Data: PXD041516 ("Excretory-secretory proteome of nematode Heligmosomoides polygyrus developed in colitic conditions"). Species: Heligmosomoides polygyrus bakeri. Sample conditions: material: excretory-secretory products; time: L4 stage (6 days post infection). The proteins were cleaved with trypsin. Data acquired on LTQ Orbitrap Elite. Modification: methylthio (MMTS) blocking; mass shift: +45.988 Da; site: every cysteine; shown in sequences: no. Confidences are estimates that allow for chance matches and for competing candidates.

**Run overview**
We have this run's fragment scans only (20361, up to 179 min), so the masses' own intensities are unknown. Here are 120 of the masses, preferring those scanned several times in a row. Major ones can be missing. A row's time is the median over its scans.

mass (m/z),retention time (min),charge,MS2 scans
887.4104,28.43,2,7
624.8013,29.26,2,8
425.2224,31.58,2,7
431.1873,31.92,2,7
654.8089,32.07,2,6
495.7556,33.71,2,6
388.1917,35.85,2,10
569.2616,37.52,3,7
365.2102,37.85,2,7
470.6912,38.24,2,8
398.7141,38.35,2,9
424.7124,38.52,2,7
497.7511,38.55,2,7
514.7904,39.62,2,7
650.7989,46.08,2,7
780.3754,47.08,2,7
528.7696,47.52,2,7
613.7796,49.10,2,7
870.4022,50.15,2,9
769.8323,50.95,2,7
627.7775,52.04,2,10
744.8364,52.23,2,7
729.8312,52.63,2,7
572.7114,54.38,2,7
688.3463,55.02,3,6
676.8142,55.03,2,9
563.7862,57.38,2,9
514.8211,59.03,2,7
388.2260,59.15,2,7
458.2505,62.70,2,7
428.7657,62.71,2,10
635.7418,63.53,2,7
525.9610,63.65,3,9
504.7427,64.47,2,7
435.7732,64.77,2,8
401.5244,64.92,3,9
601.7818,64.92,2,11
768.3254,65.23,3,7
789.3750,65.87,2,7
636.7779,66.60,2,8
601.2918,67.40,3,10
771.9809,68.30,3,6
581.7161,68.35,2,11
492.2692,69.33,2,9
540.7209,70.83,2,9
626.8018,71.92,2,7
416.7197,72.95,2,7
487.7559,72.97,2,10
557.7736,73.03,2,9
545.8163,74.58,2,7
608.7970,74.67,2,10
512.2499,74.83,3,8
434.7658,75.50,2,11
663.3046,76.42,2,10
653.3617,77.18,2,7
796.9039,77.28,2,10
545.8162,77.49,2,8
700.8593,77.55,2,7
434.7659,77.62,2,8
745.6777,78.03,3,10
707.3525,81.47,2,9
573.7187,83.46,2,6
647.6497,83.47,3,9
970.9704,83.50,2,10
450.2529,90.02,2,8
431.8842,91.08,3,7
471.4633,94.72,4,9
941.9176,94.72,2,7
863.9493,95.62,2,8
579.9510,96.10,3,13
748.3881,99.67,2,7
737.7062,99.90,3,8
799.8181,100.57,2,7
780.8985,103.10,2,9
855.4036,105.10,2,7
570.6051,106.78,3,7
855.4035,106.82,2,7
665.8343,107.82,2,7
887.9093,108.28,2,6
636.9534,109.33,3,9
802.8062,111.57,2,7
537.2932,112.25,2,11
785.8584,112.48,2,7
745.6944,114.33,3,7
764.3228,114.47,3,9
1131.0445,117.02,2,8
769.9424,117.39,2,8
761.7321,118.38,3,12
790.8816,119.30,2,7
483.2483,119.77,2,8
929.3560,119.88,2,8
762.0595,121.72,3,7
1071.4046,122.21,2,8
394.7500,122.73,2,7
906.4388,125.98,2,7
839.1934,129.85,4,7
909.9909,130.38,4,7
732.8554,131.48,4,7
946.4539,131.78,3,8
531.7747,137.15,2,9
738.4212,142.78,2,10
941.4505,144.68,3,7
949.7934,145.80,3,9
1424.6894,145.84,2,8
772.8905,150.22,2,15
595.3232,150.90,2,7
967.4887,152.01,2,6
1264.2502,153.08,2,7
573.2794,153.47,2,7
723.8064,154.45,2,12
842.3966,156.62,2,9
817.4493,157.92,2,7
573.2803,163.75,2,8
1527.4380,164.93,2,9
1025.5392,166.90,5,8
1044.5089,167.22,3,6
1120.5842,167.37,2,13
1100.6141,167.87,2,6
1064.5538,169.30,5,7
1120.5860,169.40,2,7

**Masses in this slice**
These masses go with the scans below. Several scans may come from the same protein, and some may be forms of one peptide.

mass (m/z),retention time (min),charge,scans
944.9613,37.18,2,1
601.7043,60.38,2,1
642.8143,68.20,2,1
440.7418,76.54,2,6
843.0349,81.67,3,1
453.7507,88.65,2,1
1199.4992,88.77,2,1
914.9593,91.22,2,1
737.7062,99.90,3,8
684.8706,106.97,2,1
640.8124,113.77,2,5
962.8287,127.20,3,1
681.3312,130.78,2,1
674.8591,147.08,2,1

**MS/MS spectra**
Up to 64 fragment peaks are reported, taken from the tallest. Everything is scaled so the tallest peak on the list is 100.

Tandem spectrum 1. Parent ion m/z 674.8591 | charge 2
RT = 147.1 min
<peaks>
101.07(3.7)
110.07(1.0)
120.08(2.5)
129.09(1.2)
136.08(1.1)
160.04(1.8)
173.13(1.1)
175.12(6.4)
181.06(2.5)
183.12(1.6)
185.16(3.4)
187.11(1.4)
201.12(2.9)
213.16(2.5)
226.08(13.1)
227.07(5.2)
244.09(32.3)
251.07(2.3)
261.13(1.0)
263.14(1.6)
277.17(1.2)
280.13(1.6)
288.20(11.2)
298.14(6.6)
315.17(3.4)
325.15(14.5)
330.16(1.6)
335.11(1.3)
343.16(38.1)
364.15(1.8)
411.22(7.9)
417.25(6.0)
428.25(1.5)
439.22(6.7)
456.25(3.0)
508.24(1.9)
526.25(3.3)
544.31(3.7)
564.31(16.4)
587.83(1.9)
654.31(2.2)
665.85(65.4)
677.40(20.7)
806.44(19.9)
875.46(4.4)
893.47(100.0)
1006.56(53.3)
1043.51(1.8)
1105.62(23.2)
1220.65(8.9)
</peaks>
Peptide call: QDVISELFELR
Match confidence: confident
Source protein: Secreted protein (HPBE_LOCUS21846, A0A183GH33)
Fragment ions: 175.12: y1 | 288.20: y2 | 417.25: y3 | 564.31: y4 | 677.40: y5 | 806.44: y6 | 893.47: y7 | 1006.56: y8 | 1105.62: y9 | 1220.65: y10 | 244.09: b2 | 343.16: b3 | 456.25: b4 | 875.46: y7-H2O | 544.31: y9-H2O(2+) | 226.08: b2-H2O | 227.07: b2-NH3 | 325.15: b3-H2O | 439.22: b4-NH3 | 526.25: b5-NH3 | 654.31: b6-H2O | 1043.51: b9-H2O | 101.07: a1 | 315.17: a3 | 428.25: a4 | 665.85: p-H2O(2+) | 173.13: int IS-CO | 201.12: int IS | 213.16: int VI | 330.16: int ISE | 120.08: imm F

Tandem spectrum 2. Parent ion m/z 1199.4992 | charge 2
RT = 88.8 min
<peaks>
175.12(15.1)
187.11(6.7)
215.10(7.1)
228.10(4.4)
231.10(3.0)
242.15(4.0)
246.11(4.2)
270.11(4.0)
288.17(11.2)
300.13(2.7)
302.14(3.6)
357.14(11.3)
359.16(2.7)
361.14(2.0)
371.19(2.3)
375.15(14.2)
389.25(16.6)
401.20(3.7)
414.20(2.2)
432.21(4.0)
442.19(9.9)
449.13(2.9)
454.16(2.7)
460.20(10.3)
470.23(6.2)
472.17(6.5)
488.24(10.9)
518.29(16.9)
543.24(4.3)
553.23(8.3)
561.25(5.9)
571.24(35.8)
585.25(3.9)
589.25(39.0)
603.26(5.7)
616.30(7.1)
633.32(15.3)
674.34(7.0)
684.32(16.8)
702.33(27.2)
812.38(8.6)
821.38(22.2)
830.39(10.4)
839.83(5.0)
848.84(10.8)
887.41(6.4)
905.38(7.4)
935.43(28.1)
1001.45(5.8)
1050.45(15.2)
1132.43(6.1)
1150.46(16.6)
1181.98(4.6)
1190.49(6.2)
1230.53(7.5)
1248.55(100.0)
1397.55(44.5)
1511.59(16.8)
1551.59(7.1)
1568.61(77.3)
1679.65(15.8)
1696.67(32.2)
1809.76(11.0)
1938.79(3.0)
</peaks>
Peptide call: DVSGTEIQGNCPTDNGMDETIR
Match confidence: confident
Source protein: Venom allergen/ancylostoma secreted protein-like 10 (G4XWX9)
Fragment ions: 175.12: y1 | 389.25: y3 | 518.29: y4 | 633.32: y5 | 821.38: y7 | 935.43: y8 | 1050.45: y9 | 1248.55: y11 | 1397.55: y12 | 1511.59: y13 | 1568.61: y14 | 1696.67: y15 | 848.84: y15(2+) | 1809.76: y16 | 905.38: y16(2+) | 1938.79: y17 | 215.10: b2 | 302.14: b3 | 359.16: b4 | 589.25: b6 | 702.33: b7 | 830.39: b8 | 887.41: b9 | 1001.45: b10 | 1150.46: b11 | 616.30: y5-NH3 | 1230.53: y11-H2O | 1551.59: y14-NH3 | 1679.65: y15-NH3 | 839.83: y15-H2O(2+) | 442.19: b5-H2O | 571.24: b6-H2O | 684.32: b7-H2O | 812.38: b8-H2O | 1132.43: b11-H2O | 187.11: a2 | 674.34: a7 | 1190.49: p-H2O(2+) | 228.10: int SGT-H2O | 231.10: int TE | 242.15: int IQ | 246.11: int SGT | 300.13: int QGN | 371.19: int EIQ | 375.15: int SGTE | 401.20: int GTEI | 449.13: int QGNC

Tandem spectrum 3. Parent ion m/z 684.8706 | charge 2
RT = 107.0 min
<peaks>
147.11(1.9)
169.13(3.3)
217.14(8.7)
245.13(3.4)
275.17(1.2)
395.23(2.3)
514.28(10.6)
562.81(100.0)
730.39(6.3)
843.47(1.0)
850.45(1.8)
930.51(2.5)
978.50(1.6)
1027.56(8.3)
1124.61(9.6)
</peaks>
Peptide call: IMPPSLPWTAQK
Match confidence: confident
Source protein: Venom allergen/ancylostoma secreted protein-like 10 (G4XWX9)
Fragment ions: 147.11: y1 | 275.17: y2 | 730.39: y6 | 843.47: y7 | 930.51: y8 | 1027.56: y9 | 514.28: y9(2+) | 1124.61: y10 | 562.81: y10(2+) | 245.13: b2 | 217.14: a2 | 395.23: int PPSL

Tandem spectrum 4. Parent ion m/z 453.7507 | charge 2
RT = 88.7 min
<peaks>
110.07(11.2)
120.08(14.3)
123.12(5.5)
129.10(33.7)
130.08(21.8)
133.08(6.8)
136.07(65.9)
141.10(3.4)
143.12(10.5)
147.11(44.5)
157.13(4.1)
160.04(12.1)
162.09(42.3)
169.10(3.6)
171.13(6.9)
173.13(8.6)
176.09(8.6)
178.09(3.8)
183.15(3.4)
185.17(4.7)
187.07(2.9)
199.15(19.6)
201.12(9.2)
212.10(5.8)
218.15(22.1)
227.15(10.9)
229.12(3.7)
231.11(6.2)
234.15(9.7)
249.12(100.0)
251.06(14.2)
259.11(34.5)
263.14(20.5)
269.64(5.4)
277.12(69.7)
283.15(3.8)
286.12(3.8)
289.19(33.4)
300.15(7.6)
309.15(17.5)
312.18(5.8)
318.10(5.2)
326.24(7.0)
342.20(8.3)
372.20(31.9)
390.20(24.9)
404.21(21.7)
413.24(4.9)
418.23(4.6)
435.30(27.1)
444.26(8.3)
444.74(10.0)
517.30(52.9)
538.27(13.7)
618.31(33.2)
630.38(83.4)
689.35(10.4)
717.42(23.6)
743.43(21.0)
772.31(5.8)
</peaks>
Peptide call: [+26.0157]-YSLLDAAK
Match confidence: probable
Source protein: Venom allergen/ancylostoma secreted protein-like 10 (G4XWX9)
Fragment ions: 147.11: y1 | 218.15: y2 | 289.19: y3 | 404.21: y4 | 517.30: y5 | 630.38: y6 | 717.42: y7 | 277.12: b2 | 390.20: b3 | 618.31: b5 | 689.35: b6 | 129.10: y1-H2O | 201.12: y2-NH3 | 259.11: b2-H2O | 162.09: a1 | 249.12: a2 | 444.74: p-H2O(2+) | 187.07: int DA | 229.12: int LD | 300.15: int LDA | 342.20: int LLD | 136.07: imm Y

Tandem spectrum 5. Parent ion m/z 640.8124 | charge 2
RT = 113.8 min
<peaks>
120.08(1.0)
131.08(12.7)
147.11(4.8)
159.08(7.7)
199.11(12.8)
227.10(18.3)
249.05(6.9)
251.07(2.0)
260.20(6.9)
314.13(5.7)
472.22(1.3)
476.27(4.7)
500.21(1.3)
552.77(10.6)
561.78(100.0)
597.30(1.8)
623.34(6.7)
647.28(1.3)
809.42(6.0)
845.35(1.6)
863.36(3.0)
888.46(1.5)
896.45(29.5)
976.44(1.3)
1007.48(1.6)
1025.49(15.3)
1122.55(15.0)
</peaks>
Peptide call: SAPESWFSELK
Match confidence: confident
Source protein: Venom allergen/ancylostoma secreted protein-like 10 (G4XWX9)
Fragment ions: 147.11: y1 | 260.20: y2 | 476.27: y4 | 623.34: y5 | 809.42: y6 | 896.45: y7 | 1025.49: y8 | 1122.55: y9 | 561.78: y9(2+) | 597.30: y10(2+) | 159.08: b2 | 1007.48: y8-H2O | 552.77: y9-H2O(2+) | 131.08: a2 | 199.11: int PE-CO | 227.10: int PE | 314.13: int PES | 500.21: int PESW | 647.28: int PESWF | 120.08: imm F

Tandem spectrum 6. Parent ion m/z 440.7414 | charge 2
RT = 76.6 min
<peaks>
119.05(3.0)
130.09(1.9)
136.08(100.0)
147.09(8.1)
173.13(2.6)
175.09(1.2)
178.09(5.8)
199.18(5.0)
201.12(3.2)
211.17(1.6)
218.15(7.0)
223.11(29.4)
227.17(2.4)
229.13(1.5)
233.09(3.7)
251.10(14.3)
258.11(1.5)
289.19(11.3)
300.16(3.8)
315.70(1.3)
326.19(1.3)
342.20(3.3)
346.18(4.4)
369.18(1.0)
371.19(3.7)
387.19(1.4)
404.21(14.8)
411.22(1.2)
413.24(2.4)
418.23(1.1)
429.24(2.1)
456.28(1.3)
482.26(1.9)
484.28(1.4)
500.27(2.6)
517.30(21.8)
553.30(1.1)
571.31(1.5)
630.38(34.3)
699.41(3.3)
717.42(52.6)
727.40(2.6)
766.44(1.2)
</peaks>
Against scan 4, the neutral mass is about 26.02 Da lighter. Recurring here: scan 4's y2, y3, y4, y5, y6 and y7. Moved by the same mass: that scan's b2 to 251.10.
Peptide call: YSLLDAAK
Match confidence: confident
Source protein: Venom allergen/ancylostoma secreted protein-like 10 (G4XWX9)
Fragment ions: 218.15: y2 | 289.19: y3 | 404.21: y4 | 517.30: y5 | 630.38: y6 | 315.70: y6(2+) | 717.42: y7 | 251.10: b2 | 130.09: y1-NH3 | 201.12: y2-NH3 | 387.19: y4-NH3 | 500.27: y5-NH3 | 699.41: y7-H2O | 233.09: b2-H2O | 346.18: b3-H2O | 223.11: a2 | 258.11: int DAA | 300.16: int LDA | 342.20: int LLD | 371.19: int LDAA | 413.24: int LLDA | 429.24: int SLLD | 136.08: imm Y

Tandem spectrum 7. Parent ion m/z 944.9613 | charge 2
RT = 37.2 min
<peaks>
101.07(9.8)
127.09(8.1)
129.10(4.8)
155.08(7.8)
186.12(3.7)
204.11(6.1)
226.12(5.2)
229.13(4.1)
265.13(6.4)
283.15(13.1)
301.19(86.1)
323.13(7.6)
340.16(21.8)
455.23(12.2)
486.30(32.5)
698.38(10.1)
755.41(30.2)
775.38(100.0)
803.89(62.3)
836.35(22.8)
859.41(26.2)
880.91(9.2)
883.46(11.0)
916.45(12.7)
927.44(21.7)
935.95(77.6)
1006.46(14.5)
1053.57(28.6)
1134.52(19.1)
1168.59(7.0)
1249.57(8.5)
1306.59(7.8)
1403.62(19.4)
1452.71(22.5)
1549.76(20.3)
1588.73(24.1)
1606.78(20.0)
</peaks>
Peptide call: no confident match

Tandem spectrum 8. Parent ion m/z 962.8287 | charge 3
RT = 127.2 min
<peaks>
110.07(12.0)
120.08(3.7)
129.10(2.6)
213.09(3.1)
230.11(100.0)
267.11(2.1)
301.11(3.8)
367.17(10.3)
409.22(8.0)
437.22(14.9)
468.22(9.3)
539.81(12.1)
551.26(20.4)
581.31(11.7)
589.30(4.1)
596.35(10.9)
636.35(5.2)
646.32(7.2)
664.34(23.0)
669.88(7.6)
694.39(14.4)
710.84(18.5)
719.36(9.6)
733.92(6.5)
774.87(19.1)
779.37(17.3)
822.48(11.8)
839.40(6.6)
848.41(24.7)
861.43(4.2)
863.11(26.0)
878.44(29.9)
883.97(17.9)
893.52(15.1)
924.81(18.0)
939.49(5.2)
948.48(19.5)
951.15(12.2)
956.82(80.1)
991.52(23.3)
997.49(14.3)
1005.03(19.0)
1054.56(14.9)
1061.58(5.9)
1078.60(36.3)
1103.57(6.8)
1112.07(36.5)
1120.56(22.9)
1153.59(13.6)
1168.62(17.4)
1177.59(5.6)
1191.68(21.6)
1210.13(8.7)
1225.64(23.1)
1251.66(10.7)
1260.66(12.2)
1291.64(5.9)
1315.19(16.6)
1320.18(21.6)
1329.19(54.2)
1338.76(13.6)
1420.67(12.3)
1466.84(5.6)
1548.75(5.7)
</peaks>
Peptide call: LGEHNIDVLEGNEQFINAAKIITHPN
Match confidence: confident
Source protein: Trypsin (P00761, Sus scrofa), a common contaminant
Fragment ions: 230.11: y2 | 367.17: y3 | 468.22: y4 | 581.31: y5 | 694.39: y6 | 822.48: y7 | 893.52: y8 | 1078.60: y10 | 539.81: y10(2+) | 1191.68: y11 | 596.35: y11(2+) | 1338.76: y12 | 669.88: y12(2+) | 733.92: y13(2+) | 883.97: y16(2+) | 948.48: y17(2+) | 1005.03: y18(2+) | 1054.56: y19(2+) | 1112.07: y20(2+) | 1168.62: y21(2+) | 1225.64: y22(2+) | 863.11: y23(3+) | 437.22: b4 | 551.26: b5 | 664.34: b6 | 779.37: b7 | 878.44: b8 | 991.52: b9 | 1120.56: b10 | 1177.59: b11 | 589.30: b11(2+) | 1291.64: b12 | 646.32: b12(2+) | 1420.67: b13 | 710.84: b13(2+) | 1548.75: b14 | 774.87: b14(2+) | 848.41: b15(2+) | 997.49: b18(2+) | 1153.59: b21(2+) | 1210.13: b22(2+) | 1260.66: b23(2+) | 1329.19: b24(2+) | 213.09: y2-NH3 | 1061.58: y10-NH3 | 939.49: y17-H2O(2+) | 1103.57: y20-NH3(2+) | 839.40: b15-H2O(2+) | 1251.66: b23-H2O(2+) | 1320.18: b24-H2O(2+) | 409.22: a4 | 636.35: a6 | 956.82: p-H2O(3+) | 267.11: int EH | 301.11: int EGN | 110.07: imm H | 120.08: imm F

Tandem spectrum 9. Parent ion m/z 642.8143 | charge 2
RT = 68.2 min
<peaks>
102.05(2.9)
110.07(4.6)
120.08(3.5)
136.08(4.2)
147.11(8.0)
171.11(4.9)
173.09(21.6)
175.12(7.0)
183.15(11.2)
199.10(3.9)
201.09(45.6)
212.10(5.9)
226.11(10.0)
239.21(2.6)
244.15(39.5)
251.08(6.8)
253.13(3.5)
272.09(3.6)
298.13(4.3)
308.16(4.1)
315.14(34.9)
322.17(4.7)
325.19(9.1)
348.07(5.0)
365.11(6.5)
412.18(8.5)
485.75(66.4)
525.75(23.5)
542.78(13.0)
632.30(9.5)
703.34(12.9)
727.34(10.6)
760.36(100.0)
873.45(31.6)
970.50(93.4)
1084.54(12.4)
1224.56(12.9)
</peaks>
Peptide call: AENPLGAN[-17.0265]GYAPK
Match confidence: likely
Source protein: Venom allergen/ancylostoma secreted protein-like 10 (G4XWX9), if the peptide is right
Fragment ions: 632.30: y6 | 703.34: y7 | 760.36: y8 | 873.45: y9 | 970.50: y10 | 485.75: y10(2+) | 1084.54: y11 | 542.78: y11(2+) | 201.09: b2 | 412.18: b4 | 173.09: a2 | 325.19: int NPL | 102.05: imm E | 136.08: imm Y

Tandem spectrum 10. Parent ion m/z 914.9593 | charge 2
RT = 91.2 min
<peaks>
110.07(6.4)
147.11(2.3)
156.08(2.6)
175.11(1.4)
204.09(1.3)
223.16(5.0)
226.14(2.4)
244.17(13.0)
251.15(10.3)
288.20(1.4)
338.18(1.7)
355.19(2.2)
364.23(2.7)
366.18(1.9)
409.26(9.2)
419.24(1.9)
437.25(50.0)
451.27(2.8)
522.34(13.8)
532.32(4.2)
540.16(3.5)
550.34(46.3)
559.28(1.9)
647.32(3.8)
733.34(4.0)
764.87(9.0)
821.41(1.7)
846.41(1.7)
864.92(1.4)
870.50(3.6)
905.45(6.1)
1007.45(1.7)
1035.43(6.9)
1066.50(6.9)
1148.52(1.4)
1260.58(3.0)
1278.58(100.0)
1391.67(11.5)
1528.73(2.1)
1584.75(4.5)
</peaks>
Peptide call: VSIHIPDGYISSGEEPK selected as M+1
Match confidence: confident
Source protein: Transthyretin-like family protein (A0A183GME7)
Fragment ions: 147.11: y1 | 244.17: y2 | 559.28: y5 | 733.34: y7 | 1066.50: y10 | 1278.58: y12 | 1391.67: y13 | 1528.73: y14 | 764.87: y14(2+) | 821.41: y15(2+) | 864.92: y16(2+) | 437.25: b4 | 550.34: b5 | 1584.75: b15 | 355.19: y3-H2O | 1260.58: y12-H2O | 419.24: b4-H2O | 532.32: b5-H2O | 409.26: a4 | 522.34: a5 | 905.45: p-H2O(2+) | 223.16: int IH-CO | 251.15: int IH | 338.18: int SIH | 364.23: int IHI | 451.27: int SIHI | 110.07: imm H

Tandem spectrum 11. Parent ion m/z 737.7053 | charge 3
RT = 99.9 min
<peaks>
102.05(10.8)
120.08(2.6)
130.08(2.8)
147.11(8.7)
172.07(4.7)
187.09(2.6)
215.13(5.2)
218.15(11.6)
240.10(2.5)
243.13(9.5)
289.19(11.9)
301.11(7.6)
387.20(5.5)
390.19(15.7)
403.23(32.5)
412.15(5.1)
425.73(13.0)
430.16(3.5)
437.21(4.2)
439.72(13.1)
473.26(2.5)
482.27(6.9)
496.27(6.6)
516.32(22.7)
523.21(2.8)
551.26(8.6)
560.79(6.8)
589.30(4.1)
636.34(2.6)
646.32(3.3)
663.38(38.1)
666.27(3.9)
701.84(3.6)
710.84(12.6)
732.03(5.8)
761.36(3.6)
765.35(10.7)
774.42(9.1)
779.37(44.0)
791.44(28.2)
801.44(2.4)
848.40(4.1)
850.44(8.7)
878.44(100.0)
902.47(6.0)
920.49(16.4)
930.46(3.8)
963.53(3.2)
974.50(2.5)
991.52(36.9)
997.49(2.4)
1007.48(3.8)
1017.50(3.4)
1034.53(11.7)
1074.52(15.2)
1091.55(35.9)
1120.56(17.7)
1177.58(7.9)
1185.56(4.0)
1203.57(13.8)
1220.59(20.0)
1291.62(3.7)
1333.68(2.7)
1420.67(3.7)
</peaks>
Against scan 8, the neutral mass is about 675.37 Da lighter. The peaks in common include scan 8's b11, b11(2+), b12, b12(2+), b13, b13(2+), b15(2+) and b18(2+). Shifted by that mass: scan 8's y7 to 147.11 (y1 here), y8 to 218.15 (y2 here), y10 to 403.23 (y4 here), y11 to 516.32 (y5 here), y12 to 663.38 (y6 here).
Peptide call: LGEHNIDVLEGNEQFINAAK
Match confidence: confident
Source protein: Trypsin (P00761, Sus scrofa), a common contaminant
Fragment ions: 147.11: y1 | 218.15: y2 | 289.19: y3 | 403.23: y4 | 516.32: y5 | 663.38: y6 | 791.44: y7 | 920.49: y8 | 1034.53: y9 | 1091.55: y10 | 1220.59: y11 | 1333.68: y12 | 437.21: b4 | 551.26: b5 | 779.37: b7 | 390.19: b7(2+) | 878.44: b8 | 439.72: b8(2+) | 991.52: b9 | 496.27: b9(2+) | 1120.56: b10 | 560.79: b10(2+) | 1177.58: b11 | 589.30: b11(2+) | 1291.62: b12 | 646.32: b12(2+) | 1420.67: b13 | 710.84: b13(2+) | 848.40: b15(2+) | 997.49: b18(2+) | 774.42: y7-NH3 | 902.47: y8-H2O | 1017.50: y9-NH3 | 1074.52: y10-NH3 | 1203.57: y11-NH3 | 761.36: b7-H2O | 974.50: b9-NH3 | 701.84: b13-H2O(2+) | 850.44: a8 | 963.53: a9 | 732.03: p-NH3(3+) | 172.07: int GN | 301.11: int EGN | 430.16: int EGNE | 102.05: imm E | 120.08: imm F

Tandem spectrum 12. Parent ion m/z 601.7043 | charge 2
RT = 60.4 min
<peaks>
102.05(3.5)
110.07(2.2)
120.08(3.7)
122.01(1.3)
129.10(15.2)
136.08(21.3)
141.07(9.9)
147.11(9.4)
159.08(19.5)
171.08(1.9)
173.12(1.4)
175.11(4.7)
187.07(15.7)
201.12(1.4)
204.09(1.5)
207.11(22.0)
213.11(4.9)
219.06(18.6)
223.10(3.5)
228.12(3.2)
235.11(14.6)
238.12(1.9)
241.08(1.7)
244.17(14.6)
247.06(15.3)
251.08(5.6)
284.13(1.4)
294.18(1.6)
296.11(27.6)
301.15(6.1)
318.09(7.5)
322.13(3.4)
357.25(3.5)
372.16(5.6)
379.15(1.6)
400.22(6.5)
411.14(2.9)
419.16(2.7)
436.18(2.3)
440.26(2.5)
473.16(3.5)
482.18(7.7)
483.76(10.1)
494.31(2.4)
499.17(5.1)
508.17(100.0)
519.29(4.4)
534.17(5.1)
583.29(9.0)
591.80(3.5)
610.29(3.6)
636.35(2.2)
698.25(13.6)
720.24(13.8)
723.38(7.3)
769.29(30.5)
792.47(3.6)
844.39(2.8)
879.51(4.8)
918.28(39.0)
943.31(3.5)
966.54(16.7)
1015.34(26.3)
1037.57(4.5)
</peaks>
Peptide call: GEPCATDADCK selected as M+1
Match confidence: confident
Source protein: Venom allergen/ancylostoma secreted protein-like 10 (G4XWX9)
Fragment ions: 296.11: y2 | 411.14: y3 | 482.18: y4 | 698.25: y6 | 769.29: y7 | 918.28: y8 | 1015.34: y9 | 508.17: y9(2+) | 187.07: b2 | 720.24: b7 | 499.17: y9-H2O(2+) | 159.08: a2 | 219.06: int PC-CO | 247.06: int PC | 318.09: int PCA | 534.17: int PCATD | 102.05: imm E

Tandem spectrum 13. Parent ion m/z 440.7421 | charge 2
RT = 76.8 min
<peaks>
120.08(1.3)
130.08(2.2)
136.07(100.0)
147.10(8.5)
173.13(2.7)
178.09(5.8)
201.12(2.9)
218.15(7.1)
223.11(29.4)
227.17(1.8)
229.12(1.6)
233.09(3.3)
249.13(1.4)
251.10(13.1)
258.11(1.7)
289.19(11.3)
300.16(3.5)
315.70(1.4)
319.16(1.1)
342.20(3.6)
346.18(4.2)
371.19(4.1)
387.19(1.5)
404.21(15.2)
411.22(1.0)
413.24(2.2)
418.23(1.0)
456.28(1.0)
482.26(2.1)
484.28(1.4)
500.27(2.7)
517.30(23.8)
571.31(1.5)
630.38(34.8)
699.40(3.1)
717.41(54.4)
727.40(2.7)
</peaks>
The same precursor as scan 6 and at about the same time. The peaks in common include that scan's b2, y2, y3, y4, y5, y6, y6(2+) and y7.
Peptide call: YSLLDAAK
Match confidence: confident
Source protein: Venom allergen/ancylostoma secreted protein-like 10 (G4XWX9)
Fragment ions: 218.15: y2 | 289.19: y3 | 404.21: y4 | 517.30: y5 | 630.38: y6 | 315.70: y6(2+) | 717.41: y7 | 251.10: b2 | 130.08: y1-NH3 | 201.12: y2-NH3 | 387.19: y4-NH3 | 500.27: y5-NH3 | 699.40: y7-H2O | 233.09: b2-H2O | 346.18: b3-H2O | 223.11: a2 | 258.11: int DAA | 300.16: int LDA | 342.20: int LLD | 371.19: int LDAA | 413.24: int LLDA | 136.07: imm Y

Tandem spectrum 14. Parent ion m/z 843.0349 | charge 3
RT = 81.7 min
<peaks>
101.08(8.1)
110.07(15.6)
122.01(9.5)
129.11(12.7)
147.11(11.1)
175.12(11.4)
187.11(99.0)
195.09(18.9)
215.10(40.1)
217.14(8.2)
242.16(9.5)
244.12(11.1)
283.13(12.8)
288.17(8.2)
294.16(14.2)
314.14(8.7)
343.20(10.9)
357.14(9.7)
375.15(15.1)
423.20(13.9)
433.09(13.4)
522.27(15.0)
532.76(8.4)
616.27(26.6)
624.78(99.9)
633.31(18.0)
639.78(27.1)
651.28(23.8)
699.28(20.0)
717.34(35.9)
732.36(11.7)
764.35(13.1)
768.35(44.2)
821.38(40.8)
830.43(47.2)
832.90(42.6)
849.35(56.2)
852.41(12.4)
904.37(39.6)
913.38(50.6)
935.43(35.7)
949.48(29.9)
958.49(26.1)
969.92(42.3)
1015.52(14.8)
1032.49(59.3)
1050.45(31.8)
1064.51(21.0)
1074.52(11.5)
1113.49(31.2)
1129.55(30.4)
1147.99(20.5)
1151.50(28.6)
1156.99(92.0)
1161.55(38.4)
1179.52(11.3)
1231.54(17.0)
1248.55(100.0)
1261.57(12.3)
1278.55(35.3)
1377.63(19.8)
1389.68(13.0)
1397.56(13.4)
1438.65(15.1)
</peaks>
Compared with scan 2, the neutral mass is about 129.10 Da heavier. Shared peaks include that scan's b2. Shifted by that mass, divided by the ion's charge: that scan's y8 to 1064.51 (y9 here), y11 to 1377.63 (y12 here), y15(2+) to 913.38 (y16(2+) here), y16(2+) to 969.92 (y17(2+) here).
Peptide call: DVSGTEIQGNCPTDN[+0.9840]GMDETIRK
Match confidence: probable
Source protein: Venom allergen/ancylostoma secreted protein-like 10 (G4XWX9)
Fragment ions: 147.11: y1 | 949.48: y8 | 1064.51: y9 | 532.76: y9(2+) | 1179.52: y10 | 1377.63: y12 | 849.35: y15(2+) | 913.38: y16(2+) | 969.92: y17(2+) | 1113.49: y20(2+) | 1156.99: y21(2+) | 215.10: b2 | 904.37: y16-H2O(2+) | 1147.99: y21-H2O(2+) | 187.11: a2 | 314.14: int PTD | 375.15: int SGTE | 129.11: imm R

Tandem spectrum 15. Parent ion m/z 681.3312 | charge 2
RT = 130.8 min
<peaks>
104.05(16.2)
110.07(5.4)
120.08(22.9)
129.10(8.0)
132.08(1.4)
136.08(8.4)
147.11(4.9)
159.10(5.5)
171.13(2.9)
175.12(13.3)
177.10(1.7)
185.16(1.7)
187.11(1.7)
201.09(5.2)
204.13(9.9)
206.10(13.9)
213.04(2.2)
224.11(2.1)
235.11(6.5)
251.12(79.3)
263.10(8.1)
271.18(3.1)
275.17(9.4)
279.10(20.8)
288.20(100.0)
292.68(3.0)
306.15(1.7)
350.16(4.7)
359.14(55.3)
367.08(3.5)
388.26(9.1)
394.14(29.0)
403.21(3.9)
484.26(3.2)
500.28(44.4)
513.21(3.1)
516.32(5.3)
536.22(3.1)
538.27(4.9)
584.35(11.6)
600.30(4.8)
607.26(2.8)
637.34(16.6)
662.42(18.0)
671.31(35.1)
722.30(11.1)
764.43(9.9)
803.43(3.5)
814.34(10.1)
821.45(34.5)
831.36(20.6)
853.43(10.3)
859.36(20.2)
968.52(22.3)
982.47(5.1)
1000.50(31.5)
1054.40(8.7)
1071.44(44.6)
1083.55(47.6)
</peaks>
Peptide call: MFDFGTFQLAGK
Match confidence: confident
Source protein: Transthyretin-like family protein (A0A183GME7)
Fragment ions: 147.11: y1 | 204.13: y2 | 275.17: y3 | 388.26: y4 | 516.32: y5 | 764.43: y7 | 821.45: y8 | 968.52: y9 | 1083.55: y10 | 394.14: b3 | 129.10: y1-H2O | 187.11: y2-NH3 | 251.12: a2 | 306.15: int FGT | 104.05: imm M | 120.08: imm F

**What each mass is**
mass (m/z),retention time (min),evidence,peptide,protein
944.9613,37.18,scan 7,unassigned,-
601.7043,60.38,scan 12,GEPCATDADCK selected as M+1,Venom allergen/ancylostoma secreted protein-like 10 (G4XWX9)
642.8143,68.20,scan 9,AENPLGAN[-17.0265]GYAPK (uncertain),"Venom allergen/ancylostoma secreted protein-like 10 (G4XWX9), if the peptide is right"
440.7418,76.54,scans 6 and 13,YSLLDAAK,Venom allergen/ancylostoma secreted protein-like 10 (G4XWX9)
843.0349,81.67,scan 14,DVSGTEIQGNCPTDN[+0.9840]GMDETIRK,Venom allergen/ancylostoma secreted protein-like 10 (G4XWX9)
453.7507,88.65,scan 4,[+26.0157]-YSLLDAAK,Venom allergen/ancylostoma secreted protein-like 10 (G4XWX9)
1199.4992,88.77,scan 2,DVSGTEIQGNCPTDNGMDETIR,Venom allergen/ancylostoma secreted protein-like 10 (G4XWX9)
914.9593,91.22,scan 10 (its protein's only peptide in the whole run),VSIHIPDGYISSGEEPK selected as M+1,Transthyretin-like family protein (A0A183GME7) (rests on one peptide)
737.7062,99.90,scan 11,LGEHNIDVLEGNEQFINAAK,"Trypsin (P00761) of Sus scrofa, a contaminant"
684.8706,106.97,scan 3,IMPPSLPWTAQK,Venom allergen/ancylostoma secreted protein-like 10 (G4XWX9)
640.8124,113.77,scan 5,SAPESWFSELK,Venom allergen/ancylostoma secreted protein-like 10 (G4XWX9)
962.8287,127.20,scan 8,LGEHNIDVLEGNEQFINAAKIITHPN,"Trypsin (P00761) of Sus scrofa, a contaminant"
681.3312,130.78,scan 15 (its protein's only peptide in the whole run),MFDFGTFQLAGK,Transthyretin-like family protein (A0A183GME7) (rests on one peptide)
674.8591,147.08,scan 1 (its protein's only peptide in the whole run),QDVISELFELR,Secreted protein (A0A183GH33) (rests on one peptide)

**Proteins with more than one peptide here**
- Scans 2, 3, 4, 5, 6, 12, 13 and 14: 6 peptides of Venom allergen/ancylostoma secreted protein-like 10 (G4XWX9). These scans cover residues 28-50, 130-148, 217-227 and 241-252 of its 257 residues. Scan 9 may belong here too.
- Scans 8 and 11: 2 peptides of Trypsin (P00761, Sus scrofa), a common contaminant. These scans cover residues 58-83 of its 231 residues.
- Scans 10 and 15: 2 peptides of Transthyretin-like family protein (A0A183GME7). These scans cover residues 46-62 and 64-75 of its 87 residues.